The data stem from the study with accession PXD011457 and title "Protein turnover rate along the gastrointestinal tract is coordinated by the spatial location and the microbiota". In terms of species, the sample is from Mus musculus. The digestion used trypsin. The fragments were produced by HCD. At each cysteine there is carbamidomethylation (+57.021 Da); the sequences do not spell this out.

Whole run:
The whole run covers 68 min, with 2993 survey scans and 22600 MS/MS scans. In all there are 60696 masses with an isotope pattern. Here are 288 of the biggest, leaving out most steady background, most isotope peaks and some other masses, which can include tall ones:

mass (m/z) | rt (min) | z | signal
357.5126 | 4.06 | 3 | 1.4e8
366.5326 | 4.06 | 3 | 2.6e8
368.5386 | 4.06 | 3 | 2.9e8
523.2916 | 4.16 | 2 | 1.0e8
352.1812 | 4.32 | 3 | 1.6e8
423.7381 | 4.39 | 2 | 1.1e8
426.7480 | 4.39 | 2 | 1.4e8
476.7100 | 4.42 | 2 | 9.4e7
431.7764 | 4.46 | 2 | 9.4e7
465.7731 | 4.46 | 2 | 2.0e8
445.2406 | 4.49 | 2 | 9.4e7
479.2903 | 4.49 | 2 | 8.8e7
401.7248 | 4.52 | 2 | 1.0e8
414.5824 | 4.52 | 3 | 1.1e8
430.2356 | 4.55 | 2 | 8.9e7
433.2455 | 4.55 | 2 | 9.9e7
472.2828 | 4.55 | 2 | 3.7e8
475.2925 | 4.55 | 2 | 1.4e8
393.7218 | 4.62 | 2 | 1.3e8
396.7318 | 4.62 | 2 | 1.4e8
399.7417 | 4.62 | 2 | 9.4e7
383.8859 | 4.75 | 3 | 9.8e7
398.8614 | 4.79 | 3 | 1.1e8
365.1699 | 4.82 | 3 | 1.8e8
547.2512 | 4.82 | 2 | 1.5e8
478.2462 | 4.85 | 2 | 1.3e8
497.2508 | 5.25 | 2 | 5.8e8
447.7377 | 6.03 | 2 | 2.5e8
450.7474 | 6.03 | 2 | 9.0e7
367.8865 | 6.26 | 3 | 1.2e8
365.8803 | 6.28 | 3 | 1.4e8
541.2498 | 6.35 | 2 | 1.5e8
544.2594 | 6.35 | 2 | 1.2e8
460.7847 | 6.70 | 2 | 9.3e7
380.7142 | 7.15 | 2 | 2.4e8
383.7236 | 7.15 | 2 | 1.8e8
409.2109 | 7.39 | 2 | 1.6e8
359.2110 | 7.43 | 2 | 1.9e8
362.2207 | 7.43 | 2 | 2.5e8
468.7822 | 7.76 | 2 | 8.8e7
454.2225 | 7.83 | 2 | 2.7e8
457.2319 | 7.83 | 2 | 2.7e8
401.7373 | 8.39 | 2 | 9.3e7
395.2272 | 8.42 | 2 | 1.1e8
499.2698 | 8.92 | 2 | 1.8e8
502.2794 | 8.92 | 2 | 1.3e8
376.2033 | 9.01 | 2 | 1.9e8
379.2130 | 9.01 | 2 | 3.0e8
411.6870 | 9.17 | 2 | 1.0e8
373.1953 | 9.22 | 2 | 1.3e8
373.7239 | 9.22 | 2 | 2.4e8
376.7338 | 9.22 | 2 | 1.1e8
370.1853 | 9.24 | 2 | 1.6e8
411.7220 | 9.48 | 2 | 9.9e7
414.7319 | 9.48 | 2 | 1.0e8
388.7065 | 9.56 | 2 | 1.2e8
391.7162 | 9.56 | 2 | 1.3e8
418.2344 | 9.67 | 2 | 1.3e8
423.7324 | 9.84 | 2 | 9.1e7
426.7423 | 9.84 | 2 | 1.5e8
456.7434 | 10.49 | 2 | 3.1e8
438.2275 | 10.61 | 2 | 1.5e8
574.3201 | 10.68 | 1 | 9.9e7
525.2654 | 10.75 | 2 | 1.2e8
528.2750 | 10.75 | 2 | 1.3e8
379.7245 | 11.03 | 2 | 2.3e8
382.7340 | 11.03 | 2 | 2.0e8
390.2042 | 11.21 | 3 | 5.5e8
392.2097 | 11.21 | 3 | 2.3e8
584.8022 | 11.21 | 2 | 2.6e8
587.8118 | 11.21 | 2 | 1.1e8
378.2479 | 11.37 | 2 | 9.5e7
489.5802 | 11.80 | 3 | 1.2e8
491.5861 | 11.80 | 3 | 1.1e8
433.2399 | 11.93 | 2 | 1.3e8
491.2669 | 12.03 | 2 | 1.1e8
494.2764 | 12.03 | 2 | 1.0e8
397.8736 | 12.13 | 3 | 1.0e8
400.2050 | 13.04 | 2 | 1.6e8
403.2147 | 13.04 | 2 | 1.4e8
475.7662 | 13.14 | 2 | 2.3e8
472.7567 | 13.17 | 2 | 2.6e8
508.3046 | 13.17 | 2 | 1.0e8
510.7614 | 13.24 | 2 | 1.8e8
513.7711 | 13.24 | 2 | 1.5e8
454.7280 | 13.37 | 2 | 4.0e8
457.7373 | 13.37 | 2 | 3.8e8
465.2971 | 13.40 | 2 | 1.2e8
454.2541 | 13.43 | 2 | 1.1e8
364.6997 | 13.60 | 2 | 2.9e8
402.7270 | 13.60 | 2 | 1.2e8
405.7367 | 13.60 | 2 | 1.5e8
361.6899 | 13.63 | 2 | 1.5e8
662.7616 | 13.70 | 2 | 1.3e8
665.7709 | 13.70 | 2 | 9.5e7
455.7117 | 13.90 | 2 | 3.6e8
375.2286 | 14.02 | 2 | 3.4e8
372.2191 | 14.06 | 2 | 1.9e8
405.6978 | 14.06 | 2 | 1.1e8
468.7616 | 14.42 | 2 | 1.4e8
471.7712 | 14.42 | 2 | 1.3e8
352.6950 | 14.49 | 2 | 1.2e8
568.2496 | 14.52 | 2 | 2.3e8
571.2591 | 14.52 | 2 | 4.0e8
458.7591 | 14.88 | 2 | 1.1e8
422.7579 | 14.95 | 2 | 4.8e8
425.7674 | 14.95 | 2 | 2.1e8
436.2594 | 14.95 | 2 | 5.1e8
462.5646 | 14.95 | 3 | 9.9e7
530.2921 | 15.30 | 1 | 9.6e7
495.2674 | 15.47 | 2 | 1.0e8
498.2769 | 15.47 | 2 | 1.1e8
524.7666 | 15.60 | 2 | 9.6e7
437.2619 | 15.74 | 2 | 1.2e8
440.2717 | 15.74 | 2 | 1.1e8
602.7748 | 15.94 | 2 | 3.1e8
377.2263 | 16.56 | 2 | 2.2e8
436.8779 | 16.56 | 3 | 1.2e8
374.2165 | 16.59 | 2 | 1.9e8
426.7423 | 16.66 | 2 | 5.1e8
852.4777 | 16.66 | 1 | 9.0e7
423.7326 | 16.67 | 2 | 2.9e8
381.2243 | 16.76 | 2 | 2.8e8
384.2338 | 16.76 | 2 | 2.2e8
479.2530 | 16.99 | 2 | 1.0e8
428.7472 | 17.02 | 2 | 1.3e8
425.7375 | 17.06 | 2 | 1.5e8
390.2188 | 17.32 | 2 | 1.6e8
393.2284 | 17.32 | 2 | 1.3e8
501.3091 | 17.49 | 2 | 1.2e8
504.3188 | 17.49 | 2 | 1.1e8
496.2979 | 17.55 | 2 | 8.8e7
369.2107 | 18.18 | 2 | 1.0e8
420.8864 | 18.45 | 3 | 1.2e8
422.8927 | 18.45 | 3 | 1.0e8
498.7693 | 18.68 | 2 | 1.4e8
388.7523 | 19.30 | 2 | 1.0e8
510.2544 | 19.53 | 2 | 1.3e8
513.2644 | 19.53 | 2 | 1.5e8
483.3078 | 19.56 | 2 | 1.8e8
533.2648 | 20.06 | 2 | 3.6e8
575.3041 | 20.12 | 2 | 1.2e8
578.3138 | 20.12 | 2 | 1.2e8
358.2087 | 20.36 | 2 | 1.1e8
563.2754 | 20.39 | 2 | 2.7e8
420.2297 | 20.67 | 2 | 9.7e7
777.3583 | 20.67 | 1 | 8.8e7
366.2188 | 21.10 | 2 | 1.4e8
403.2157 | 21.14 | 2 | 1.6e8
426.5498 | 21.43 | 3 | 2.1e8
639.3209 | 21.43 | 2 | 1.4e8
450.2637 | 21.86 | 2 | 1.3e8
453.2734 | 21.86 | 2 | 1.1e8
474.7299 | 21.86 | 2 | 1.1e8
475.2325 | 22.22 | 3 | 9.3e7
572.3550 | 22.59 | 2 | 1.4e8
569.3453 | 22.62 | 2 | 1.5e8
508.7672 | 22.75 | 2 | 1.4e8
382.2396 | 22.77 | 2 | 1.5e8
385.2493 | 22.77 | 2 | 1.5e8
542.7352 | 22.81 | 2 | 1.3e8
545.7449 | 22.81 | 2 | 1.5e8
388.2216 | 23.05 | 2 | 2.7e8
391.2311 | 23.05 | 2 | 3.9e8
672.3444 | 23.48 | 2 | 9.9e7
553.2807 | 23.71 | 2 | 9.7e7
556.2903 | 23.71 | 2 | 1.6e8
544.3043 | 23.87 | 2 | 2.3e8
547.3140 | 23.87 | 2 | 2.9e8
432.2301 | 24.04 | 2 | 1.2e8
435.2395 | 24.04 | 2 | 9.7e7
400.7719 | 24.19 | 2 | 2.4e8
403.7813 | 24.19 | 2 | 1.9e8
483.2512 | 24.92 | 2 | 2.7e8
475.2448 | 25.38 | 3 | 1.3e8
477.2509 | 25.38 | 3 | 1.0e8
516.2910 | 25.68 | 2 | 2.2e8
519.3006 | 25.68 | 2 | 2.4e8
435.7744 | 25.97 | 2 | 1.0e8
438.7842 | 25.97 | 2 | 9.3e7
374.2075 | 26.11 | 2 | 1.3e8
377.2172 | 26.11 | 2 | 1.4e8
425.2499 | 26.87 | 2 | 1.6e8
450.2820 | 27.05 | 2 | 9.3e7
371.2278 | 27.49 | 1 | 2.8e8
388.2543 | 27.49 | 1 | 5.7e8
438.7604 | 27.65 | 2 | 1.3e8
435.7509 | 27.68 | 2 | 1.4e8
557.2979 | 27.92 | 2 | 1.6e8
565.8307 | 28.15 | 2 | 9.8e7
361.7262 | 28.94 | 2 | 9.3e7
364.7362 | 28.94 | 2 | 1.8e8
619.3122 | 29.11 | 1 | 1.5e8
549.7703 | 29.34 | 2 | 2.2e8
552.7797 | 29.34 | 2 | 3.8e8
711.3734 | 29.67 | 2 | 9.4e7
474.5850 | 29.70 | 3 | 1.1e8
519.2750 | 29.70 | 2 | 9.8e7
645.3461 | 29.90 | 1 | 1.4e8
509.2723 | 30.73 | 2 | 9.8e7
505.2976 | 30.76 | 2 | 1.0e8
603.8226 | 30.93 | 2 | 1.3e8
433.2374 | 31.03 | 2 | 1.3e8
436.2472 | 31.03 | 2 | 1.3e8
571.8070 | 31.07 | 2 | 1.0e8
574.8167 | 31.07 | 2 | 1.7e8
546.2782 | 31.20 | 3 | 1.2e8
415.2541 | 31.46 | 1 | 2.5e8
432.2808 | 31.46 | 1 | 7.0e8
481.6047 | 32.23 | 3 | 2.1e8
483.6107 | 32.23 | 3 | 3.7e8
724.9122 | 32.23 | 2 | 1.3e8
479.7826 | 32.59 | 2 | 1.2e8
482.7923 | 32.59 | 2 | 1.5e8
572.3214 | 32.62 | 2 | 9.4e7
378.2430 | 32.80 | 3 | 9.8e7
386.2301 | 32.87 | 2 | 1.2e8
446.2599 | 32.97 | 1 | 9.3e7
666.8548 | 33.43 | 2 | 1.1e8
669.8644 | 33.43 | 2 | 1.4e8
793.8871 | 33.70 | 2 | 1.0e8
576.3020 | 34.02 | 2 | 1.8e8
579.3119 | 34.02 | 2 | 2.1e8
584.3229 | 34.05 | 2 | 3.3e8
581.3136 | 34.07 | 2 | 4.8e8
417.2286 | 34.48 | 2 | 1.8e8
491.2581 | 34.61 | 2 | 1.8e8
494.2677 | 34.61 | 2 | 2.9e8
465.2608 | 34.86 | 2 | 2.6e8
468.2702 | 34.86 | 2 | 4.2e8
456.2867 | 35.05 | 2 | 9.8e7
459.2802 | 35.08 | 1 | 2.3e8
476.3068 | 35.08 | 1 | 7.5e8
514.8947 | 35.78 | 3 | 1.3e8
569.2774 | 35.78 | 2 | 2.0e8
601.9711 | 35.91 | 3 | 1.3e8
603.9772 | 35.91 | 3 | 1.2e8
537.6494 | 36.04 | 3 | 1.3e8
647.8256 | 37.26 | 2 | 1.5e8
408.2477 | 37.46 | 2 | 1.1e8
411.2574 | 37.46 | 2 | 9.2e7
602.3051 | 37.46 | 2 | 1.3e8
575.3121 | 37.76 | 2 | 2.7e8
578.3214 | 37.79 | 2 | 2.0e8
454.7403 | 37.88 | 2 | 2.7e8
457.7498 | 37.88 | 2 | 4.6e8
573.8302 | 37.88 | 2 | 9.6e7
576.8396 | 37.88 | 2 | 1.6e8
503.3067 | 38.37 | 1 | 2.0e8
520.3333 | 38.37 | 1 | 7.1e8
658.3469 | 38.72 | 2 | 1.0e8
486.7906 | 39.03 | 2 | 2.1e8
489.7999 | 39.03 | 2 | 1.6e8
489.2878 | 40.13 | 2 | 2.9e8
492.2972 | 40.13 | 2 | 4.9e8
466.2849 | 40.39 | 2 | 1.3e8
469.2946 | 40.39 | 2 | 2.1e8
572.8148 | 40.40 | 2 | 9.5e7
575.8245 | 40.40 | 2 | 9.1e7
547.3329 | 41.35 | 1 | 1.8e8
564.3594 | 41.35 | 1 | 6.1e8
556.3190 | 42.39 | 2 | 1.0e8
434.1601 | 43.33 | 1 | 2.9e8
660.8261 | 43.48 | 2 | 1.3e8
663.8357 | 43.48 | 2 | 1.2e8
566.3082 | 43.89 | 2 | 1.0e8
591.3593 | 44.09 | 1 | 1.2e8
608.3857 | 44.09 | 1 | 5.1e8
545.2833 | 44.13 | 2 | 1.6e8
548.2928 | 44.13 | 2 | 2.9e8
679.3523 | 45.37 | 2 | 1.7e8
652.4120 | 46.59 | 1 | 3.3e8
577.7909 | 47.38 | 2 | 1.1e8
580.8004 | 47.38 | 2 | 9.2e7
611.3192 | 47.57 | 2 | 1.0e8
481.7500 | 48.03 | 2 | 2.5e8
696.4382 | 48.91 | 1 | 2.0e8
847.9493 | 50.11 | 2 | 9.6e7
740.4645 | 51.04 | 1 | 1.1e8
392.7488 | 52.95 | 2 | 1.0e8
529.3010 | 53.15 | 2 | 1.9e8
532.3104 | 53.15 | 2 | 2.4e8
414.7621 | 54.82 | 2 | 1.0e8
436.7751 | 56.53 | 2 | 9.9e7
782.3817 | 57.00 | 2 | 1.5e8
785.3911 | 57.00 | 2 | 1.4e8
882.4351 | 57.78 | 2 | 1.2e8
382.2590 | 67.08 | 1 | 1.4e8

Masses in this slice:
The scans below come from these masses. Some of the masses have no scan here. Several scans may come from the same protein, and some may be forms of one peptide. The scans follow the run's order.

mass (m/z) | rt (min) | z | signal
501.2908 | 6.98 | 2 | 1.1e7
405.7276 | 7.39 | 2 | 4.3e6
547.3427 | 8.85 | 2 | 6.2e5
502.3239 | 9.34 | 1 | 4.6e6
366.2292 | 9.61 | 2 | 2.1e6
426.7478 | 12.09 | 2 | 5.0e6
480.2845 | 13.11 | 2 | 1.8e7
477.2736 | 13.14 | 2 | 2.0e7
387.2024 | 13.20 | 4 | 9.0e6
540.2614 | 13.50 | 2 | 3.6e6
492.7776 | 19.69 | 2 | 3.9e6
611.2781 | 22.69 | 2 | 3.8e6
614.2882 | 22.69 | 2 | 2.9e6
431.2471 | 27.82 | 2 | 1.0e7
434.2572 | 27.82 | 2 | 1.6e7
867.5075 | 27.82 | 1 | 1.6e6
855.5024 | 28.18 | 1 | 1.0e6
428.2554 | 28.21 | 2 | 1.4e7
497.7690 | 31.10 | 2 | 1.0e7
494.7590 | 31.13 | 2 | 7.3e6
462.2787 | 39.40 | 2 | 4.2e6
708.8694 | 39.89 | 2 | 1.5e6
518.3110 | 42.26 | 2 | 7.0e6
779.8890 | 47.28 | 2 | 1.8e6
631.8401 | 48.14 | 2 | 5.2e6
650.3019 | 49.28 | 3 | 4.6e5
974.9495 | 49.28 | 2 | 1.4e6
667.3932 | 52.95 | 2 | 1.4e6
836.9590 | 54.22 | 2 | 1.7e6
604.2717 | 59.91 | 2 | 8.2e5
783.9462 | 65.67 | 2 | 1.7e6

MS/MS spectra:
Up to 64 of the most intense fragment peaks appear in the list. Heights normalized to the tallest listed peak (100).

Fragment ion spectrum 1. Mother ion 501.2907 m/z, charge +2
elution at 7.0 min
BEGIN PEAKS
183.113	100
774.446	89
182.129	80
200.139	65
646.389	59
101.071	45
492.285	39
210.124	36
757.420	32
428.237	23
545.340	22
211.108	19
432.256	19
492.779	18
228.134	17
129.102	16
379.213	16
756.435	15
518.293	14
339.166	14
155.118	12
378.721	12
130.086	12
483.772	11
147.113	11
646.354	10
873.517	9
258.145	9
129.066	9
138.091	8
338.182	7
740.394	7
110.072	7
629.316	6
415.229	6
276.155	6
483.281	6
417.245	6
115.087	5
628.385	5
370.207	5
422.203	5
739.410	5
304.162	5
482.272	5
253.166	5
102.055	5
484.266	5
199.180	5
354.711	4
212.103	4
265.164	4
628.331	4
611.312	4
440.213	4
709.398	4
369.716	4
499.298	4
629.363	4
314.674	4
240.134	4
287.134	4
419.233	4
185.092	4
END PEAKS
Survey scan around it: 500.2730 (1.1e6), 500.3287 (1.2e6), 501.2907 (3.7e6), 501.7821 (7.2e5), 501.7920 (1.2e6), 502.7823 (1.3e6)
Potential peptides:
#1 QVQTLREK (very high)
Source protein: Unconventional myosin-Ia (Myo1a, O88329)
Identified fragments: y6 (774.45) | a2 (200.14) | y5 (646.39) | a1 (101.07) | parent-H2O^2+ (492.29) | b2-H2O (210.12) | y6-NH3 (757.42) | b7^2+ (428.24) | y4 (545.34) | b2-NH3 (211.11) | y3 (432.26) | parent-NH3^2+ (492.78) | b2 (228.13) | y1-H2O (129.10) | y6-NH3^2+ (379.21) | y6-H2O (756.44) | b3-NH3 (339.17) | y6-H2O^2+ (378.72) | y1-NH3 (130.09) | y1 (147.11) | y7 (873.52) | y2-H2O (258.15) | b3-H2O (338.18) | y3-NH3 (415.23) | y2 (276.16) | immonium E (102.06) | b6-H2O^2+ (354.71) | b4-NH3 (440.21) | b6-NH3 (709.40) | QTLR internal (499.30) | y5-NH3 (629.36) | b7-H2O^2+ (419.23)

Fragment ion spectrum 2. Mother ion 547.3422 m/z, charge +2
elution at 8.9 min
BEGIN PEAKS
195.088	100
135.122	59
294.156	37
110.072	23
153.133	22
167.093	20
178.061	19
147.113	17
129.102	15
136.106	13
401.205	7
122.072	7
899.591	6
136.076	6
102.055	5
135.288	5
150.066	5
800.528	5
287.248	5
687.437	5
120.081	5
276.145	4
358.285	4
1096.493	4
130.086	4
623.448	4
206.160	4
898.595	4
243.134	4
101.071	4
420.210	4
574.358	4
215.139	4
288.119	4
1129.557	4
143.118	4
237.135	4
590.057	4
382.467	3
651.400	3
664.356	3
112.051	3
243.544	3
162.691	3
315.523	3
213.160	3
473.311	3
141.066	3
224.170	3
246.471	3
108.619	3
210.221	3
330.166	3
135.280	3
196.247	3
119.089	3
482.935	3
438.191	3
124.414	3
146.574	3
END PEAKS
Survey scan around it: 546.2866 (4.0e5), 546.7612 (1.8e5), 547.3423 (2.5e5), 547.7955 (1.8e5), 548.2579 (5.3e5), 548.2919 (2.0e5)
Potential peptides:
#1 GHVILTDAK[+6.0201]K[+6.0201] (very high)
Source protein: Unconventional myosin-Ia (Myo1a, O88329)
Identified fragments: b2 (195.09) | y1-H2O (135.12) | b3 (294.16) | immonium H (110.07) | y1 (153.13) | a2 (167.09) | y1-NH3 (136.11) | LTDA internal (401.21) | y8 (899.59) | y7 (800.53) | y2 (287.25) | y6 (687.44) | b3-H2O (276.15) | y3 (358.29) | AK[+6.0201] internal (206.16) | y5 (574.36) | LT internal (215.14) | TDA internal (288.12) | HV internal (237.14) | VI internal (213.16) | y4 (473.31) | LTD internal (330.17)

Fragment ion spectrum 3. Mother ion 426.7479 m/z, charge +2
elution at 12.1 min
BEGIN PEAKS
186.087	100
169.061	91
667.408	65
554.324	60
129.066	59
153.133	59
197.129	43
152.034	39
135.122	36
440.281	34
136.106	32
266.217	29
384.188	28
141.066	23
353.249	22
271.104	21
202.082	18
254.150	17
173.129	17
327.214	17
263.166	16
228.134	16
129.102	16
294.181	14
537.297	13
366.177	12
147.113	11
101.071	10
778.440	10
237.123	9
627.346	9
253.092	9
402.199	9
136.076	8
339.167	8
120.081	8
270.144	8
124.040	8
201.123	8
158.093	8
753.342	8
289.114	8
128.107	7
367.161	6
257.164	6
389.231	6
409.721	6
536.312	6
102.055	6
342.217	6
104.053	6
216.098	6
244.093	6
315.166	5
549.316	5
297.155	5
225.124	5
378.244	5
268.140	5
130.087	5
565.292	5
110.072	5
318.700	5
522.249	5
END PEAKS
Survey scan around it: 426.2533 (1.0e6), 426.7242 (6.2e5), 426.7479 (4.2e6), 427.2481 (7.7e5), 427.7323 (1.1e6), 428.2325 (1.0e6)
Potential peptides:
#1 GQINSSIK[+6.0201] (very high)
Source protein: Serpin B5 (Serpinb5, P70124)
Identified fragments: b2 (186.09) | b2-NH3 (169.06) | y6 (667.41) | y5 (554.32) | y1 (153.13) | y1-H2O (135.12) | y4 (440.28) | y1-NH3 (136.11) | y2 (266.22) | y3 (353.25) | NSS-H2O internal (271.10) | NS internal (202.08) | SI-CO internal (173.13) | IN internal (228.13) | y5-NH3 (537.30) | immonium Q (101.07) | y7-NH3 (778.44) | INSS internal (402.20) | SI internal (201.12) | a2 (158.09) | NSS internal (289.11) | y7-H2O^2+ (389.23) | y5-H2O (536.31) | INS internal (315.17) | INS-H2O internal (297.16)

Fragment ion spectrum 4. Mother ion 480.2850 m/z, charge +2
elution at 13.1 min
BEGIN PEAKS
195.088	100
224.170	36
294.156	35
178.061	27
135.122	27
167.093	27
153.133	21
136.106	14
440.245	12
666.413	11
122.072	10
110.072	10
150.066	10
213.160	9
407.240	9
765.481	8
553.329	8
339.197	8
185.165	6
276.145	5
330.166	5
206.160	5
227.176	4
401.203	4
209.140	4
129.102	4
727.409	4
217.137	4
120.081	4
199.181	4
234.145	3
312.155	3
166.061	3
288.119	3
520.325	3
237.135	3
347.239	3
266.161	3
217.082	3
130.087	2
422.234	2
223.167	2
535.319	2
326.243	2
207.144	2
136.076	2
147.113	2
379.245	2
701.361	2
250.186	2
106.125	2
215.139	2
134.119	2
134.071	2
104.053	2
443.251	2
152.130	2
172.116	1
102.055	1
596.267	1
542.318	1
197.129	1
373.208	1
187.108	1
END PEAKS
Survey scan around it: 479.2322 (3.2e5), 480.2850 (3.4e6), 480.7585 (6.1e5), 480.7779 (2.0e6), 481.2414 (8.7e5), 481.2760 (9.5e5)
Relative to scan 2, the neutral mass is about 134.11 Da lighter. The peaks in common include that scan's b2, b3 and y1. Moved by the same mass: scan 2's y3 to 224.17 (y2 here), y4 to 339.20 (y3 here), y5 to 440.25 (y4 here), y6 to 553.33 (y5 here), y7 to 666.41 (y6 here).
Potential peptides:
#1 GHVILTDAK[+6.0201] (very high)
Source protein: Unconventional myosin-Ia (Myo1a, O88329)
Identified fragments: b2 (195.09) | y2 (224.17) | b3 (294.16) | y1-H2O (135.12) | a2 (167.09) | y1 (153.13) | y1-NH3 (136.11) | y4 (440.25) | y6 (666.41) | immonium H (110.07) | VI internal (213.16) | b4 (407.24) | y7 (765.48) | y5 (553.33) | y3 (339.20) | VI-CO internal (185.17) | b3-H2O (276.15) | LTD internal (330.17) | y2-H2O (206.16) | IL internal (227.18) | LTDA internal (401.20) | HV-CO internal (209.14) | IL-CO internal (199.18) | LTD-H2O internal (312.16) | TDA internal (288.12) | b5 (520.33) | HV internal (237.14) | a3 (266.16) | TD internal (217.08) | y4-H2O (422.23) | y5-H2O (535.32) | VIL internal (326.24) | y2-NH3 (207.14) | a4 (379.25) | LT internal (215.14) | ILTD internal (443.25) | LT-H2O internal (197.13)

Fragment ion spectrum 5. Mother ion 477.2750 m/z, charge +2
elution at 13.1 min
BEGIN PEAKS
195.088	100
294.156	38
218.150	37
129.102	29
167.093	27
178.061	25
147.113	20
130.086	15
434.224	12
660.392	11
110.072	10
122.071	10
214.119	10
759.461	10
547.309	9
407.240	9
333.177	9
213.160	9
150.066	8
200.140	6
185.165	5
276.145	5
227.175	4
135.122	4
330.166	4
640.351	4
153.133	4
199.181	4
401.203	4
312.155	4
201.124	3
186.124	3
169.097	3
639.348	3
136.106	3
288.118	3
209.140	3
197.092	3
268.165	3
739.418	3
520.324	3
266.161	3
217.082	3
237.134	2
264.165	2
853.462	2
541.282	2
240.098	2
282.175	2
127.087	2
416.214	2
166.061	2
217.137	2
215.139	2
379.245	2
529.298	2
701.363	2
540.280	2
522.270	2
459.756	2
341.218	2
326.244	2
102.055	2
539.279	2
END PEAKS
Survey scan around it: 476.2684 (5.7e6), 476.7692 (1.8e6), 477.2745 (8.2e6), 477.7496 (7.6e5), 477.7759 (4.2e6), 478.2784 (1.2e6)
Against scan 4, the neutral mass is about 6.02 Da lighter. Shared peaks include scan 4's b2, b3, b4 and b5. Shifted by that mass: that scan's y1 to 147.11, y2 to 218.15, y3 to 333.18, y4 to 434.22, y5 to 547.31.
Potential peptides:
#1 GHVILTDAK (very high)
Source protein: Unconventional myosin-Ia (Myo1a, O88329)
Identified fragments: b2 (195.09) | b3 (294.16) | y2 (218.15) | y1-H2O (129.10) | a2 (167.09) | y1 (147.11) | y1-NH3 (130.09) | y4 (434.22) | y6 (660.39) | immonium H (110.07) | y7 (759.46) | y5 (547.31) | b4 (407.24) | y3 (333.18) | VI internal (213.16) | y2-H2O (200.14) | VI-CO internal (185.17) | b3-H2O (276.15) | IL internal (227.18) | LTD internal (330.17) | IL-CO internal (199.18) | LTDA internal (401.20) | LTD-H2O internal (312.16) | y2-NH3 (201.12) | TDA internal (288.12) | HV-CO internal (209.14) | b5 (520.32) | a3 (266.16) | TD internal (217.08) | HV internal (237.13) | y4-H2O (416.21) | LT internal (215.14) | a4 (379.25) | y5-H2O (529.30) | VIL internal (326.24)

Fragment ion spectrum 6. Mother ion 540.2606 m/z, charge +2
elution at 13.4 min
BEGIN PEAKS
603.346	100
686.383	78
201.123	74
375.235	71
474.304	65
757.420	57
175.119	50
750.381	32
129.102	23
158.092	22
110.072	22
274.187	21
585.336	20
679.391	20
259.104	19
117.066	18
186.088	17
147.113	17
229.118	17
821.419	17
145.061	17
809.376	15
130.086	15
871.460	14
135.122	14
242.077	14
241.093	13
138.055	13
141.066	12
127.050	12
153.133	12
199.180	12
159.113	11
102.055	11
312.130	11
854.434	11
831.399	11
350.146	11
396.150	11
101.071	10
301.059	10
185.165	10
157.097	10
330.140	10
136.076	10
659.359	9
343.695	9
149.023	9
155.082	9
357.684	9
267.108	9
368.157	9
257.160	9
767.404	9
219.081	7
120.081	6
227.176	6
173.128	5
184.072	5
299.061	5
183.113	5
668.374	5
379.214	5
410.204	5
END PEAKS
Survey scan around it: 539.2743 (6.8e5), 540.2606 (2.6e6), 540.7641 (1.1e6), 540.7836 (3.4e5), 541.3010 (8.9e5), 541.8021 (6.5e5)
Potential peptides:
#1 GSNAM[+15.9949]EVTVR (very high)
Source protein: Unconventional myosin-Ia (Myo1a, O88329)
Identified fragments: y5 (603.35) | y6-CH4SO (686.38) | VT internal (201.12) | y3 (375.24) | y4 (474.30) | y7-CH4SO (757.42) | y1 (175.12) | y6 (750.38) | y1-NH3 (158.09) | y2 (274.19) | y5-H2O (585.34) | b3 (259.10) | a2 (117.07) | NA internal (186.09) | EV internal (229.12) | y7 (821.42) | b2 (145.06) | y8-CH4SO (871.46) | b3-NH3 (242.08) | b3-H2O (241.09) | b2-H2O (127.05) | immonium E (102.06) | b4-H2O (312.13) | b4 (330.14) | y2-NH3 (257.16) | AM[+15.9949] internal (219.08) | VT-CO internal (173.13) | VT-H2O internal (183.11)

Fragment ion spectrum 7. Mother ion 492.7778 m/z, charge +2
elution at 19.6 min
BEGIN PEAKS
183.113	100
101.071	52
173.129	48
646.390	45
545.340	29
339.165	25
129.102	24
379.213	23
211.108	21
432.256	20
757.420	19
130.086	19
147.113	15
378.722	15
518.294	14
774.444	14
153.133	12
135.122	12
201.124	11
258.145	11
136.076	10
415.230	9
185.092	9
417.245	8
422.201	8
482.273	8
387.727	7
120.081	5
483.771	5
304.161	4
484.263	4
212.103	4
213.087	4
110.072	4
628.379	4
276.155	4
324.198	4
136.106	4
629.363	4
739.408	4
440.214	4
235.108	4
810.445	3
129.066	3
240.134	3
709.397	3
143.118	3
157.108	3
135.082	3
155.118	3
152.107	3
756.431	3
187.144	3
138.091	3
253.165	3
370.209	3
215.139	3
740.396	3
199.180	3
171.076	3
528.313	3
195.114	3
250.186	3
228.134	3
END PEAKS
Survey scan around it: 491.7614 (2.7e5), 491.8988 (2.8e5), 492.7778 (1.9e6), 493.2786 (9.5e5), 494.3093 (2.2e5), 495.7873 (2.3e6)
Relative to scan 1, this peptide measures about 17.03 Da lighter. The peaks in common include that scan's y1, y2, y3, y4, y5 and y6. Moved by the same mass: that scan's b2 to 211.11.
Potential peptides:
#1 [-17.0265]-QVQTLREK (very high)
Source protein: Unconventional myosin-Ia (Myo1a, O88329)
Identified fragments: a2 (183.11) | immonium Q (101.07) | y5 (646.39) | y4 (545.34) | b3 (339.17) | y1-H2O (129.10) | y6-NH3^2+ (379.21) | b2 (211.11) | y3 (432.26) | y6-NH3 (757.42) | y1-NH3 (130.09) | y1 (147.11) | y6-H2O^2+ (378.72) | y6 (774.44) | y2-H2O (258.15) | y3-NH3 (415.23) | b4-H2O (422.20) | y6^2+ (387.73) | parent-H2O^2+ (483.77) | parent-NH3^2+ (484.26) | y5-H2O (628.38) | y2 (276.16) | y5-NH3 (629.36) | b4 (440.21) | b6 (709.40) | y6-H2O (756.43) | TL-CO internal (187.14) | TL internal (215.14) | y4-NH3 (528.31) | VQ internal (228.13)

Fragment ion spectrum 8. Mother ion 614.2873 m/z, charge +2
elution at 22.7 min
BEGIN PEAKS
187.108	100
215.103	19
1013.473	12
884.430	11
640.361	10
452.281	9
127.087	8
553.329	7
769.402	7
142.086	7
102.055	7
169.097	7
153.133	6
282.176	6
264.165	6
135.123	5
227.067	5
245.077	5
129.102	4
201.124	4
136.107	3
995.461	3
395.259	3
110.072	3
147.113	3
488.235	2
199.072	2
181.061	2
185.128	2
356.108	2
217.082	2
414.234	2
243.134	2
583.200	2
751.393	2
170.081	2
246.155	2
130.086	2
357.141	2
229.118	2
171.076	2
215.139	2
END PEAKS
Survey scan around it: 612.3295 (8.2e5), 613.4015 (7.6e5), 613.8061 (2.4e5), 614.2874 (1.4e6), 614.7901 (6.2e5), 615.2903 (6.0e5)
Potential peptides:
#1 DVEDESTGLEK[+6.0201] (very high)
Source protein: Serpin B5 (Serpinb5, P70124)
Identified fragments: a2 (187.11) | b2 (215.10) | y9 (1013.47) | y8 (884.43) | y6 (640.36) | y4 (452.28) | y5 (553.33) | y7 (769.40) | immonium E (102.06) | y1 (153.13) | y2 (282.18) | y2-H2O (264.17) | y1-H2O (135.12) | ED-H2O internal (227.07) | ED internal (245.08) | VE-CO internal (201.12) | y1-NH3 (136.11) | y9-H2O (995.46) | y3 (395.26) | ES-H2O internal (199.07) | ES internal (217.08) | LE internal (243.13) | y7-H2O (751.39) | VE internal (229.12) | LE-CO internal (215.14)

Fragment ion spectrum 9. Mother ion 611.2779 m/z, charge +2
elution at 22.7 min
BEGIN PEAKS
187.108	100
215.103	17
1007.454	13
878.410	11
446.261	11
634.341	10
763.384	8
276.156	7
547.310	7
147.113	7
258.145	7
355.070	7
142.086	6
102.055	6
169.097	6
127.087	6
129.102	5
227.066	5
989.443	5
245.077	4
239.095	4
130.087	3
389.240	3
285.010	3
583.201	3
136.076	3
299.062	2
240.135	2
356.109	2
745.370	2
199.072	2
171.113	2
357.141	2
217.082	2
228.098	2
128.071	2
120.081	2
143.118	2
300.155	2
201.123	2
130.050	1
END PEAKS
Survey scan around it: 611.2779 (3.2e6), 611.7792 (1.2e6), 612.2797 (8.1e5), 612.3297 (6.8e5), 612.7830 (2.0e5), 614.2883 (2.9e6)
Against scan 8, the neutral mass is about 6.02 Da lighter. Recurring here: that scan's b2. Moved by the same mass: scan 8's y1 to 147.11, y2 to 276.16, y3 to 389.24, y4 to 446.26, y5 to 547.31.
Potential peptides:
#1 DVEDESTGLEK (very high)
Source protein: Serpin B5 (Serpinb5, P70124)
Identified fragments: a2 (187.11) | b2 (215.10) | y9 (1007.45) | y8 (878.41) | y4 (446.26) | y6 (634.34) | y7 (763.38) | y2 (276.16) | y5 (547.31) | y1 (147.11) | y2-H2O (258.15) | immonium E (102.06) | y1-H2O (129.10) | ED-H2O internal (227.07) | y9-H2O (989.44) | ED internal (245.08) | y1-NH3 (130.09) | y3 (389.24) | y7-H2O (745.37) | ES-H2O internal (199.07) | GL internal (171.11) | ES internal (217.08) | GL-CO internal (143.12) | GLE internal (300.16)

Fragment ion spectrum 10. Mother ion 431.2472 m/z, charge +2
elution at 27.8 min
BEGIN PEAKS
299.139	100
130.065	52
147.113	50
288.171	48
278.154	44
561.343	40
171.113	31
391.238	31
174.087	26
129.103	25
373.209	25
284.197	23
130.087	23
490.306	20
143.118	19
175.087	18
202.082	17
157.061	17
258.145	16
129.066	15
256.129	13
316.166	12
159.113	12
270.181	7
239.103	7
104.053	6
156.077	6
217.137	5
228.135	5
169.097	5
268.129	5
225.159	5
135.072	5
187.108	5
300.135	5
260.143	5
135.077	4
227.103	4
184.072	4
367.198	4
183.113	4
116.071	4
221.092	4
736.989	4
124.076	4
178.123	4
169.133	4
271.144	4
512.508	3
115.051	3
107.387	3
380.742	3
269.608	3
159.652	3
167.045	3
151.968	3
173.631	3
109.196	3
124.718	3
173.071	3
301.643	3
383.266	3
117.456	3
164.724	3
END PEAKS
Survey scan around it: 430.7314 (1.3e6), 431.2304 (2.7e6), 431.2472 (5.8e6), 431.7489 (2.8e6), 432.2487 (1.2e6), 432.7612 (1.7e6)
Potential peptides:
#1 NSVAVLMK (very high)
Source protein: Unconventional myosin-Ia (Myo1a, O88329)
Identified fragments: y1 (147.11) | y2 (278.15) | y5 (561.34) | y3 (391.24) | a2 (174.09) | y1-H2O (129.10) | AVL internal (284.20) | y1-NH3 (130.09) | y4 (490.31) | b2 (202.08) | SVA internal (258.15) | VAV internal (270.18) | immonium M (104.05) | y2-H2O (260.14) | b2-H2O (184.07) | VAVL internal (383.27)

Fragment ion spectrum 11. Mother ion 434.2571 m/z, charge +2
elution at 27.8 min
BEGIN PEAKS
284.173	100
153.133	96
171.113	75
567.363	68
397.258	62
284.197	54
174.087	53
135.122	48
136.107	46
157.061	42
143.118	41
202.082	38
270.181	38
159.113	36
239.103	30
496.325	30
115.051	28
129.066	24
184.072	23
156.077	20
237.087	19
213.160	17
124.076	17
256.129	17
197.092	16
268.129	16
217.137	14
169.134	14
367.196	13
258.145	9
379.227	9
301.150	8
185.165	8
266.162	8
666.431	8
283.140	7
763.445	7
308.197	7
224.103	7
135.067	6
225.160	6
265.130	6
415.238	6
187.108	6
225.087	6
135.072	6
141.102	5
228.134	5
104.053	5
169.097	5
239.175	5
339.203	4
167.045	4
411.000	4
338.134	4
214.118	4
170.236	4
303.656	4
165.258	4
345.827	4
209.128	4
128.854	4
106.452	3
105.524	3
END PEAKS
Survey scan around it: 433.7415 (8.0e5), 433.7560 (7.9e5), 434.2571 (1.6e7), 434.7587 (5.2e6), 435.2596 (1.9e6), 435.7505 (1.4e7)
Compared with scan 10, the neutral mass is about 6.02 Da heavier. Recurring here: that scan's b2. Shifted by that mass: that scan's y1 to 153.13, y2 to 284.17, y3 to 397.26, y4 to 496.33, y5 to 567.36.
Potential peptides:
#1 NSVAVLMK[+6.0201] (very high)
Source protein: Unconventional myosin-Ia (Myo1a, O88329)
Identified fragments: y2 (284.17) | y1 (153.13) | VA internal (171.11) | y5 (567.36) | y3 (397.26) | AVL internal (284.20) | a2 (174.09) | y1-H2O (135.12) | y1-NH3 (136.11) | VA-CO internal (143.12) | b2 (202.08) | VAV internal (270.18) | SV-CO internal (159.11) | y4 (496.33) | b2-H2O (184.07) | VL internal (213.16) | SVA internal (258.15) | b3 (301.15) | VL-CO internal (185.17) | y2-H2O (266.16) | y6 (666.43) | b3-H2O (283.14) | AVLM internal (415.24) | SV internal (187.11) | immonium M (104.05) | SV-H2O internal (169.10)

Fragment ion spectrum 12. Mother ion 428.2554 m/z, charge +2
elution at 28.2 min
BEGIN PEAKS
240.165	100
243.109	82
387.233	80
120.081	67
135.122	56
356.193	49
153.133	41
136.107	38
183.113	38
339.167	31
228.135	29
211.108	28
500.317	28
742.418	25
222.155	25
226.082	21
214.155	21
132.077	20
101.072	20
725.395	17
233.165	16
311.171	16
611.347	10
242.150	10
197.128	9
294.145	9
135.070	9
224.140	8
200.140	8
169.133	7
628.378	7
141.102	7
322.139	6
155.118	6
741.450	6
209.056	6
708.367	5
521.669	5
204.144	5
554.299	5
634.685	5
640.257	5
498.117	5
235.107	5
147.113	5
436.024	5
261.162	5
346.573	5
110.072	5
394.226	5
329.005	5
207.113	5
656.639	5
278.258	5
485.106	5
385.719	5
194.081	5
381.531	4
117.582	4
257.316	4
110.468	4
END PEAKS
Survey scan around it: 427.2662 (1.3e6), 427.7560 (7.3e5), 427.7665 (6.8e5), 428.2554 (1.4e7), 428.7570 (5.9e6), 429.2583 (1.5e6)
Potential peptides:
#1 LNQLFSK[+6.0201] (very high)
Source protein: Unconventional myosin-Ia (Myo1a, O88329)
Identified fragments: y2 (240.17) | NQ internal (243.11) | y3 (387.23) | immonium F (120.08) | y1-H2O (135.12) | b3 (356.19) | y1 (153.13) | y1-NH3 (136.11) | b3-NH3 (339.17) | b2 (228.14) | b2-NH3 (211.11) | y4 (500.32) | y6 (742.42) | y2-H2O (222.16) | immonium Q (101.07) | y6-NH3 (725.40) | LF-CO internal (233.17) | y5-NH3 (611.35) | y4-NH3^2+ (242.15) | a2 (200.14) | y5 (628.38) | FS internal (235.11) | LF internal (261.16) | FS-CO internal (207.11)

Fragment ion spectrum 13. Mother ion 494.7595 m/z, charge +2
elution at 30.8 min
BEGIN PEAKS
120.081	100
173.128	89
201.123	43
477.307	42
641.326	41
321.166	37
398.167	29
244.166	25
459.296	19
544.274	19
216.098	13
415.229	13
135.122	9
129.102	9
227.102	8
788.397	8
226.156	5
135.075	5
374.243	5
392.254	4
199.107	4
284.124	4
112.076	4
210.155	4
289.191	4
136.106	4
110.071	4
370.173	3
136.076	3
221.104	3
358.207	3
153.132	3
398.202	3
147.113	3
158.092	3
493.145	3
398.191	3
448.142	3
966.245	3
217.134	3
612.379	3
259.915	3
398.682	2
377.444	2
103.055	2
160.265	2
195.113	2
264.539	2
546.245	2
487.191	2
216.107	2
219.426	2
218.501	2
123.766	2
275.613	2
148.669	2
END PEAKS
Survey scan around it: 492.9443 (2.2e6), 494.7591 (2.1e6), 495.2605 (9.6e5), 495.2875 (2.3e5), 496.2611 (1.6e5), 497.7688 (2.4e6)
Potential peptides:
#1 SLFPEGNPK (very high)
Source protein: Unconventional myosin-Ia (Myo1a, O88329)
Identified fragments: immonium F (120.08) | a2 (173.13) | b2 (201.12) | y6 (641.33) | y6^2+ (321.17) | PEGN internal (398.17) | y2 (244.17) | y5 (544.27) | y4 (415.23) | y1-H2O (129.10) | PE internal (227.10) | y7 (788.40) | y2-H2O (226.16) | PE-CO internal (199.11) | PEG internal (284.12) | y3 (358.21) | y4-NH3 (398.20) | y1 (147.11)

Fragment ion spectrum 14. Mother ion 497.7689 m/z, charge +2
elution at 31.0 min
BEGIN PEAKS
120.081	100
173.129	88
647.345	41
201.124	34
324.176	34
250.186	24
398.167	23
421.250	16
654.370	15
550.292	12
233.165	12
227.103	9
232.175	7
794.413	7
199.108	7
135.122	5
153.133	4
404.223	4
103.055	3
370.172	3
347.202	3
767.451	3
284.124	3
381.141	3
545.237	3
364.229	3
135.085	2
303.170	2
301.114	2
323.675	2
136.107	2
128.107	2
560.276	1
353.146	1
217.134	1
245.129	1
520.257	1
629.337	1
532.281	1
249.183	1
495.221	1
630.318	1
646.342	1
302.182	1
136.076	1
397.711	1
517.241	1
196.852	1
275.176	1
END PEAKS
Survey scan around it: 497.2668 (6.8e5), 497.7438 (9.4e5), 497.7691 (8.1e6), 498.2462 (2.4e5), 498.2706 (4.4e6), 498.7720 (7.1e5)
Relative to scan 13, the neutral mass is about 6.02 Da heavier. Shared peaks include scan 13's b2. Moved by the same mass: that scan's y1 to 153.13, y2 to 250.19, y3 to 364.23, y4 to 421.25, y5 to 550.29.
Potential peptides:
#1 SLFPEGNPK[+6.0201] (very high)
Source protein: Unconventional myosin-Ia (Myo1a, O88329)
Identified fragments: immonium F (120.08) | a2 (173.13) | y6 (647.35) | b2 (201.12) | y6^2+ (324.18) | y2 (250.19) | PEGN internal (398.17) | y4 (421.25) | y5 (550.29) | PE internal (227.10) | y2-H2O (232.18) | y7 (794.41) | PE-CO internal (199.11) | y1-H2O (135.12) | y1 (153.13) | y4-NH3 (404.22) | y3-NH3 (347.20) | PEG internal (284.12) | y3 (364.23) | EGN internal (301.11) | y1-NH3 (136.11) | FP-CO internal (217.13) | FP internal (245.13) | y6-H2O (629.34) | y5-H2O (532.28) | PEGNP internal (495.22) | y6-NH3 (630.32) | y7^2+ (397.71)

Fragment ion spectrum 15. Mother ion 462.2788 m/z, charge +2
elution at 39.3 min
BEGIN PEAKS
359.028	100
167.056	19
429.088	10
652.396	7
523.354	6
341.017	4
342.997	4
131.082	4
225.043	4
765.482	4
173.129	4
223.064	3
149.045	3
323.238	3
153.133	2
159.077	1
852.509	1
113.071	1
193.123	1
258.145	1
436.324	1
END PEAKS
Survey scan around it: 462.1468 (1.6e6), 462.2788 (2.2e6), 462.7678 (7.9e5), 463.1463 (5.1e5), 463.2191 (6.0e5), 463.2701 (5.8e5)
Potential peptides:
#1 ASLESLGLK[+6.0201] (very high)
Source protein: Serpin B5 (Serpinb5, P70124)
Identified fragments: y6 (652.40) | y5 (523.35) | a2 (131.08) | y7 (765.48) | y3 (323.24) | y1 (153.13) | b2 (159.08) | y8 (852.51) | y4 (436.32)

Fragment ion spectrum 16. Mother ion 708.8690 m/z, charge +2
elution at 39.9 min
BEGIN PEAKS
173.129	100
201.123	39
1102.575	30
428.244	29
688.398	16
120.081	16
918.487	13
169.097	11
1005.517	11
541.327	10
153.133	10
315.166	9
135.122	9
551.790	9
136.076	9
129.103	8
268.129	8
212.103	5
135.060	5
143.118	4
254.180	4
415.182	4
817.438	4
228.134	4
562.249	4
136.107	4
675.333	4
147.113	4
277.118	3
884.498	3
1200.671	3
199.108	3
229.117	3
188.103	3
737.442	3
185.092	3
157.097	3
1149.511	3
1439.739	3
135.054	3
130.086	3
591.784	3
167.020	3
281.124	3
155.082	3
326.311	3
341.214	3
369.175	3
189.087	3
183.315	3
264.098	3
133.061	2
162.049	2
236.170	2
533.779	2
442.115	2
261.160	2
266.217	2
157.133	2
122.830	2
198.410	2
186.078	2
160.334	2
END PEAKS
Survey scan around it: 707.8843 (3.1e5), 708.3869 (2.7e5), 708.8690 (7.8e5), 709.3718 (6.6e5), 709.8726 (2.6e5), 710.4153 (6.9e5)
Potential peptides:
#1 SLNPSTEFISSTK[+6.0201] (very high)
Source protein: Serpin B5 (Serpinb5, P70124)
Identified fragments: a2 (173.13) | b2 (201.12) | y10 (1102.58) | y4 (428.24) | y6 (688.40) | immonium F (120.08) | y8 (918.49) | y9 (1005.52) | y5 (541.33) | y1 (153.13) | b3 (315.17) | y1-H2O (135.12) | y10^2+ (551.79) | NP internal (212.10) | y2 (254.18) | PSTE internal (415.18) | y7 (817.44) | LN internal (228.13) | PSTEF internal (562.25) | y1-NH3 (136.11) | PSTEFI internal (675.33) | EF internal (277.12) | PS internal (185.09) | PS-CO internal (157.10) | y3 (341.21) | ST internal (189.09) | y2-H2O (236.17) | FI internal (261.16)

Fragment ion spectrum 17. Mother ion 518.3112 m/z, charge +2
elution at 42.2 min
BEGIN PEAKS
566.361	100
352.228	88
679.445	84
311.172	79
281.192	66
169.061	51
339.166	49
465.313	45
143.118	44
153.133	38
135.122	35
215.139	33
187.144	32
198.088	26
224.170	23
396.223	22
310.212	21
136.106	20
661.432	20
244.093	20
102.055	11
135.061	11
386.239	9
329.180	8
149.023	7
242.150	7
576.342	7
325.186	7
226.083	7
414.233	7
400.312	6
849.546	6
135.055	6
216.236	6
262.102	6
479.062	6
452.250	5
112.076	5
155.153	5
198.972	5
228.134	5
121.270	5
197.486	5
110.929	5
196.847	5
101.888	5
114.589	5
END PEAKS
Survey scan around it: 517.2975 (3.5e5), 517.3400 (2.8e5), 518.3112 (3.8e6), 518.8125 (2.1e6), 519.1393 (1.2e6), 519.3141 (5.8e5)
Potential peptides:
#1 EGGLLTLAGAK[+6.0201] (very high)
Source protein: Dihydropteridine reductase (Qdpr, Q8BVI4)
Identified fragments: y6 (566.36) | y4 (352.23) | y7 (679.45) | y3 (281.19) | b2-H2O (169.06) | b4-H2O (339.17) | y5 (465.31) | y1 (153.13) | y1-H2O (135.12) | LT internal (215.14) | LT-CO internal (187.14) | y2 (224.17) | y1-NH3 (136.11) | y7-H2O (661.43) | b3 (244.09) | a1 (102.06) | LAG internal (242.15) | b3-H2O (226.08) | y9 (849.55) | b5-H2O (452.25) | GGL internal (228.13)

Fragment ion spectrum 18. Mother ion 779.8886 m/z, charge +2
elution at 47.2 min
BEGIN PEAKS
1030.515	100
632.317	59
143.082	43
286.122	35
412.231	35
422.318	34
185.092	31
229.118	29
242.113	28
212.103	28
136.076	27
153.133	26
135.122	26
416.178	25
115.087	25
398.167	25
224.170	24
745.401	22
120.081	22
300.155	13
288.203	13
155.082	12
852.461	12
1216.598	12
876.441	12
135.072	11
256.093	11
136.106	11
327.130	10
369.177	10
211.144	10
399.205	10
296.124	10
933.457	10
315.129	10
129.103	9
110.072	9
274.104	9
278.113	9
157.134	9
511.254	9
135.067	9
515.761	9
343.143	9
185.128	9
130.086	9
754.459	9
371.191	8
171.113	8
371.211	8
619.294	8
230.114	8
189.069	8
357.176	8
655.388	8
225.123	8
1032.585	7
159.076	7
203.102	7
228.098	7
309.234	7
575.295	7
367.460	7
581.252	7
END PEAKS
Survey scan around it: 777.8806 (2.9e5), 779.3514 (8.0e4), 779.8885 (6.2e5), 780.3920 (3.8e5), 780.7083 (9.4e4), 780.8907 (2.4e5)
Potential peptides:
#1 AALDGTPGMIGYGMAK[+6.0201] (very high)
Source protein: Dihydropteridine reductase (Qdpr, Q8BVI4)
Identified fragments: y10 (1030.52) | y6 (632.32) | b2 (143.08) | PGM internal (286.12) | y4 (412.23) | LD internal (229.12) | immonium Y (136.08) | y1 (153.13) | y1-H2O (135.12) | a2 (115.09) | y2 (224.17) | y7 (745.40) | ALD internal (300.16) | PG internal (155.08) | y8 (876.44) | DGT-H2O internal (256.09) | y1-NH3 (136.11) | PGMI internal (399.21) | y9 (933.46) | DGT internal (274.10) | GYG internal (278.11) | AL-CO internal (157.13) | b6-H2O (511.25) | y10^2+ (515.76) | AL internal (185.13) | b4 (371.19) | IG internal (171.11) | PGMIGY internal (619.29) | GM internal (189.07) | ALDG internal (357.18) | GT internal (159.08) | y5 (575.30)

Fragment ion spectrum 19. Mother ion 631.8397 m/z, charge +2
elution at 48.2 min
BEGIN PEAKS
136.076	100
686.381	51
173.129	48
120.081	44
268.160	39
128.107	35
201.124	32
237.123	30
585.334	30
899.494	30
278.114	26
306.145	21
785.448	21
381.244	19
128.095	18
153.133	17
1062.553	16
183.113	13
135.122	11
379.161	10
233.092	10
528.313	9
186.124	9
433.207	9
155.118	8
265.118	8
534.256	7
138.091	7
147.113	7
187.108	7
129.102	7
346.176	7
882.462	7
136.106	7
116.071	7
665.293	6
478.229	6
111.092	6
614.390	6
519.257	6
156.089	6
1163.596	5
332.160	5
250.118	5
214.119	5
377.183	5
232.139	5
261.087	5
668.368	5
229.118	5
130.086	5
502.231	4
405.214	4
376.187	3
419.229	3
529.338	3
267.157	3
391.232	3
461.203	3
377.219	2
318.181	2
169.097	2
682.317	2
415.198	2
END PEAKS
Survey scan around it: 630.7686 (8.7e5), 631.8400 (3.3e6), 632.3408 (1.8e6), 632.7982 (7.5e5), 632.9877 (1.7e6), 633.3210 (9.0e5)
Potential peptides:
#1 VTYNVTGFIDK[+6.0201] (very high)
Source protein: Unconventional myosin-Ia (Myo1a, O88329)
Identified fragments: immonium Y (136.08) | y6 (686.38) | a2 (173.13) | immonium F (120.08) | y2 (268.16) | b2 (201.12) | TY-CO internal (237.12) | y5 (585.33) | y8 (899.49) | YN internal (278.11) | TGF internal (306.15) | y7 (785.45) | y3 (381.24) | y1 (153.13) | y9 (1062.55) | b2-H2O (183.11) | y1-H2O (135.12) | TYN internal (379.16) | y4 (528.31) | NV-CO internal (186.12) | GFID internal (433.21) | TY internal (265.12) | b3-H2O (346.18) | y8-NH3 (882.46) | y1-NH3 (136.11) | b4 (478.23) | y10 (1163.60) | YN-CO internal (250.12) | NV internal (214.12) | YNV internal (377.18) | y6-H2O (668.37) | ID internal (229.12) | VTGF internal (405.21) | FID internal (376.19) | TGFI internal (419.23) | b4-NH3 (461.20) | GFI internal (318.18)

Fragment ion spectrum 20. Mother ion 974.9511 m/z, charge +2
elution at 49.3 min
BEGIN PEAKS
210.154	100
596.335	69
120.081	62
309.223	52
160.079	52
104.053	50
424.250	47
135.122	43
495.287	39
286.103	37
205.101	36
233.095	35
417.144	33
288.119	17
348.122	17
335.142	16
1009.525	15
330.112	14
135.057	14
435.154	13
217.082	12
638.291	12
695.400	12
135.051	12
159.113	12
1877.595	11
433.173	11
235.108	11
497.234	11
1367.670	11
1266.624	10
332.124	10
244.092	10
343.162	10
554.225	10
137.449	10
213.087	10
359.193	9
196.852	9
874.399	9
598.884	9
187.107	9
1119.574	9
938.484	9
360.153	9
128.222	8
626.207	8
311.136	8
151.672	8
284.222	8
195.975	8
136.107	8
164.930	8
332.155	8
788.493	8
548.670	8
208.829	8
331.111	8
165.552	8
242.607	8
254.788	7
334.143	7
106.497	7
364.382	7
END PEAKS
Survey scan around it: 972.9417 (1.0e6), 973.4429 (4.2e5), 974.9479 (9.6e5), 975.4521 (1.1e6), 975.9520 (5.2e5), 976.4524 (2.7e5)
Potential peptides:
#1 MTDSFTEQADQVTADVGK[+6.0201] (very high)
Source protein: Dihydropteridine reductase (Qdpr, Q8BVI4)
Identified fragments: y2 (210.15) | y6 (596.34) | immonium F (120.08) | y3 (309.22) | immonium M (104.05) | y4 (424.25) | y1-H2O (135.12) | y5 (495.29) | a2 (205.10) | b2 (233.10) | b4-H2O (417.14) | TAD internal (288.12) | b3 (348.12) | y10 (1009.53) | b3-H2O (330.11) | b4 (435.15) | TD internal (217.08) | y7 (695.40) | SF internal (235.11) | y13 (1367.67) | y12 (1266.62) | DQ internal (244.09) | DQV internal (343.16) | y11-H2O (1119.57) | y9 (938.48) | y1-NH3 (136.11)

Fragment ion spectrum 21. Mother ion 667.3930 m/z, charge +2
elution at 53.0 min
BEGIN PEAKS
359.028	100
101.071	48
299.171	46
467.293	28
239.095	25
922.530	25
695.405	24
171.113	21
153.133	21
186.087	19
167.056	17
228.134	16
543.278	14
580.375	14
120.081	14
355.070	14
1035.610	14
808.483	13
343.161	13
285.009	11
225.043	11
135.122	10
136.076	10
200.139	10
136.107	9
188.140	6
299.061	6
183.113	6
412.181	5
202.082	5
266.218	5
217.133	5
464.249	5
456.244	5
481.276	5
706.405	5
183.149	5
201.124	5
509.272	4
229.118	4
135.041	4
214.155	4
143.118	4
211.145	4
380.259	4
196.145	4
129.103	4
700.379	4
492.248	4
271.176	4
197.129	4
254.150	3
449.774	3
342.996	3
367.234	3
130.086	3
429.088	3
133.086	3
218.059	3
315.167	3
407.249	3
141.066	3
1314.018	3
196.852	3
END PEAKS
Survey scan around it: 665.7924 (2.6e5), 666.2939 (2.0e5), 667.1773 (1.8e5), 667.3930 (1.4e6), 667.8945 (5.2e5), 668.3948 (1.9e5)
Potential peptides:
#1 LGQLNIDISNIK[+6.0201] (very high)
Source protein: Glycerol kinase (Gk, Q64516)
Identified fragments: immonium Q (101.07) | b3 (299.17) | y4 (467.29) | y8 (922.53) | y6 (695.41) | b2 (171.11) | y1 (153.13) | y5 (580.38) | y9 (1035.61) | y7 (808.48) | NID internal (343.16) | y1-H2O (135.12) | y1-NH3 (136.11) | y2 (266.22) | LNID internal (456.24) | b5-NH3 (509.27) | a2 (143.12) | y3 (380.26) | a3 (271.18) | ISN internal (315.17)

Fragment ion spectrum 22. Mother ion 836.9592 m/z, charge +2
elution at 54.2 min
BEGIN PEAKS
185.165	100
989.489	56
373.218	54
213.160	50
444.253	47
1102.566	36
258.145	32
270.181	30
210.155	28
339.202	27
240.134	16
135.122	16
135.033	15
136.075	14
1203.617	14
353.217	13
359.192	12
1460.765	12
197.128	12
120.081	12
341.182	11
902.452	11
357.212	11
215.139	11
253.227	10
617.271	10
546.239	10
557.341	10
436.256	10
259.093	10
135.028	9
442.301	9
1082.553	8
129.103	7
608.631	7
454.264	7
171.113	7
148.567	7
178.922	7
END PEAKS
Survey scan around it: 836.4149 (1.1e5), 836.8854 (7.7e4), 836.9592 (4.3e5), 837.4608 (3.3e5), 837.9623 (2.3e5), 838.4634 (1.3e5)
Potential peptides:
#1 VLGSLTLSSEELAYGK[+6.0201] (very high)
Source protein: Unconventional myosin-Ia (Myo1a, O88329)
Identified fragments: a2 (185.17) | y9 (989.49) | y3 (373.22) | b2 (213.16) | y4 (444.25) | y10 (1102.57) | LGS internal (258.15) | b3 (270.18) | y2 (210.16) | b4-H2O (339.20) | LGS-H2O internal (240.13) | y1-H2O (135.12) | immonium Y (136.08) | y11 (1203.62) | GSLT internal (359.19) | y14 (1460.77) | LT-H2O internal (197.13) | y8 (902.45) | b4 (357.21) | LT internal (215.14) | y5 (557.34) | EE internal (259.09) | LG internal (171.11)

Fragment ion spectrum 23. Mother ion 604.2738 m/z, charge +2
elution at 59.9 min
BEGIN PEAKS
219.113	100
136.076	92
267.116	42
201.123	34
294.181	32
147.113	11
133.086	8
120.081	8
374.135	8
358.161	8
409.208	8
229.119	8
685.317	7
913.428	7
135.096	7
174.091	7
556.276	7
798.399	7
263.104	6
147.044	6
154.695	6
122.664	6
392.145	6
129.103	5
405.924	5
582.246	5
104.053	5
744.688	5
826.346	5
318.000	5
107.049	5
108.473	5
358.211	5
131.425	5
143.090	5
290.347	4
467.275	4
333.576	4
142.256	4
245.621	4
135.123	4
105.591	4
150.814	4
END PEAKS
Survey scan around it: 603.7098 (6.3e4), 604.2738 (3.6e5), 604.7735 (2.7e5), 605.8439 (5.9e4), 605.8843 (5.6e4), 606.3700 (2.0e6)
Potential peptides:
#1 YMDIEFDFK (high)
Source protein: Unconventional myosin-Ia (Myo1a, O88329) (or a close relative)
Identified fragments: immonium Y (136.08) | a2 (267.12) | DI-CO internal (201.12) | y2 (294.18) | y1 (147.11) | immonium F (120.08) | EFD-H2O internal (374.14) | DIE internal (358.16) | y3 (409.21) | DI internal (229.12) | y5 (685.32) | y7 (913.43) | y4 (556.28) | y6 (798.40) | FD internal (263.10) | EFD internal (392.15) | y1-H2O (129.10) | immonium M (104.05)

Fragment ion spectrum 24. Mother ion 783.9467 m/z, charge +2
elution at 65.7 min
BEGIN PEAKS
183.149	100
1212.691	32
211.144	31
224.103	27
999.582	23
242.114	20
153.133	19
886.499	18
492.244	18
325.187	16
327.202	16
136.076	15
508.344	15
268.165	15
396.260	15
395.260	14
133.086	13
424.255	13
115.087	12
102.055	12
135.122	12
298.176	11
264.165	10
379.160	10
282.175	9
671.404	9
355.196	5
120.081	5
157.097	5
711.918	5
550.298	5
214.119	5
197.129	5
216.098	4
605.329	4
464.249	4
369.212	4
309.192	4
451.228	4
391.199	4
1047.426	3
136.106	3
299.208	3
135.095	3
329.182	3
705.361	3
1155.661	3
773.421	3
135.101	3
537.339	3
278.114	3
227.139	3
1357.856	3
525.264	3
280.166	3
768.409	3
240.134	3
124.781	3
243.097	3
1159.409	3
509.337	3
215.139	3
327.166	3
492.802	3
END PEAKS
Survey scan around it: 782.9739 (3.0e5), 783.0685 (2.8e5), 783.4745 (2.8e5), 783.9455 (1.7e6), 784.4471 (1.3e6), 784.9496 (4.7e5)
Potential peptides:
#1 GSPLGGVITNYLLEK[+6.0201] (very high)
Source protein: Unconventional myosin-Ia (Myo1a, O88329)
Identified fragments: y11 (1212.69) | b3-H2O (224.10) | y8 (999.58) | b3 (242.11) | y1 (153.13) | y7 (886.50) | ITNY internal (492.24) | PLGG internal (325.19) | a4 (327.20) | immonium Y (136.08) | y4 (508.34) | PLG internal (268.17) | y3 (395.26) | PLGGV internal (424.26) | immonium E (102.06) | y1-H2O (135.12) | SPL internal (298.18) | y2-H2O (264.17) | TNY internal (379.16) | y2 (282.18) | y5 (671.40) | b4 (355.20) | y13^2+ (711.92) | b7-H2O (550.30) | a3 (214.12) | b6-H2O (451.23) | NYL internal (391.20) | y1-NH3 (136.11) | ITN internal (329.18) | y10 (1155.66) | PLGGVI internal (537.34) | SPL-H2O internal (280.17)

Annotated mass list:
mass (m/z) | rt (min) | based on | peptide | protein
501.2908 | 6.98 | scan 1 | QVQTLREK | Myo1a
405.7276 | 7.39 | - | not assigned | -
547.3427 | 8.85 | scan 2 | GHVILTDAK[+6.0201]K[+6.0201] | Myo1a
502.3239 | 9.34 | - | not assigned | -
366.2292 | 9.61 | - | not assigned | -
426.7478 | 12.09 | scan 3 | GQINSSIK[+6.0201] | Serpinb5
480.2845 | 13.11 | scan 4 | GHVILTDAK[+6.0201] | Myo1a
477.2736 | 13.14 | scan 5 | GHVILTDAK | Myo1a
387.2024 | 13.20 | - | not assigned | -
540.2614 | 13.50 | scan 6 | GSNAM[+15.9949]EVTVR | Myo1a
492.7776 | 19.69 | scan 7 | [-17.0265]-QVQTLREK | Myo1a
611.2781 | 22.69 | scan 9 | DVEDESTGLEK | Serpinb5
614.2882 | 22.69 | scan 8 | DVEDESTGLEK[+6.0201] | Serpinb5
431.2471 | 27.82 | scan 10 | NSVAVLMK | Myo1a
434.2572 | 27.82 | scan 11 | NSVAVLMK[+6.0201] | Myo1a
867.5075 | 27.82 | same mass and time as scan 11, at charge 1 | NSVAVLMK[+6.0201] | Myo1a
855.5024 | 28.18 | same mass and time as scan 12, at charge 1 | LNQLFSK[+6.0201] | Myo1a
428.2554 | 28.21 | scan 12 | LNQLFSK[+6.0201] | Myo1a
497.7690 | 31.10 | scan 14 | SLFPEGNPK[+6.0201] | Myo1a
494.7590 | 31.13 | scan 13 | SLFPEGNPK | Myo1a
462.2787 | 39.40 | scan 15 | ASLESLGLK[+6.0201] | Serpinb5
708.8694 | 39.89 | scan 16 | SLNPSTEFISSTK[+6.0201] | Serpinb5
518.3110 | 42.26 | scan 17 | EGGLLTLAGAK[+6.0201] | Qdpr
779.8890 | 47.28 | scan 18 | AALDGTPGMIGYGMAK[+6.0201] | Qdpr
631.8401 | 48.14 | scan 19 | VTYNVTGFIDK[+6.0201] | Myo1a
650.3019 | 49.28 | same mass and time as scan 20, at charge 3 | MTDSFTEQADQVTADVGK[+6.0201] | Qdpr
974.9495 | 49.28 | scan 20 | MTDSFTEQADQVTADVGK[+6.0201] | Qdpr
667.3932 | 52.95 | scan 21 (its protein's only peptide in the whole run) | LGQLNIDISNIK[+6.0201] | Gk (rests on one peptide)
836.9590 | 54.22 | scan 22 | VLGSLTLSSEELAYGK[+6.0201] | Myo1a
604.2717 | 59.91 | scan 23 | YMDIEFDFK | Myo1a (or a close relative)
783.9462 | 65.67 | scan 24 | GSPLGGVITNYLLEK[+6.0201] | Myo1a

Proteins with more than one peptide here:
- Scans 1, 2, 4, 5, 6, 7, 10, 11, 12, 13, 14, 19, 22, 23 and 24: 11 peptides of Unconventional myosin-Ia (Myo1a, O88329). These scans cover residues 162-185, 472-478, 512-522, 545-553, 569-576, 660-675, 840-847, 919-928 and 1034-1043 of its 1043 residues. 1 of the peptides could also come from a close relative.
- Scans 3, 8, 9, 15 and 16: 4 peptides of Serpin B5 (Serpinb5, P70124). These scans cover residues 97-109, 130-137, 235-245 and 286-294 of its 375 residues.
- Scans 17, 18 and 20: 3 peptides of Dihydropteridine reductase (Qdpr, Q8BVI4). These scans cover residues 53-70 and 125-151 of its 241 residues.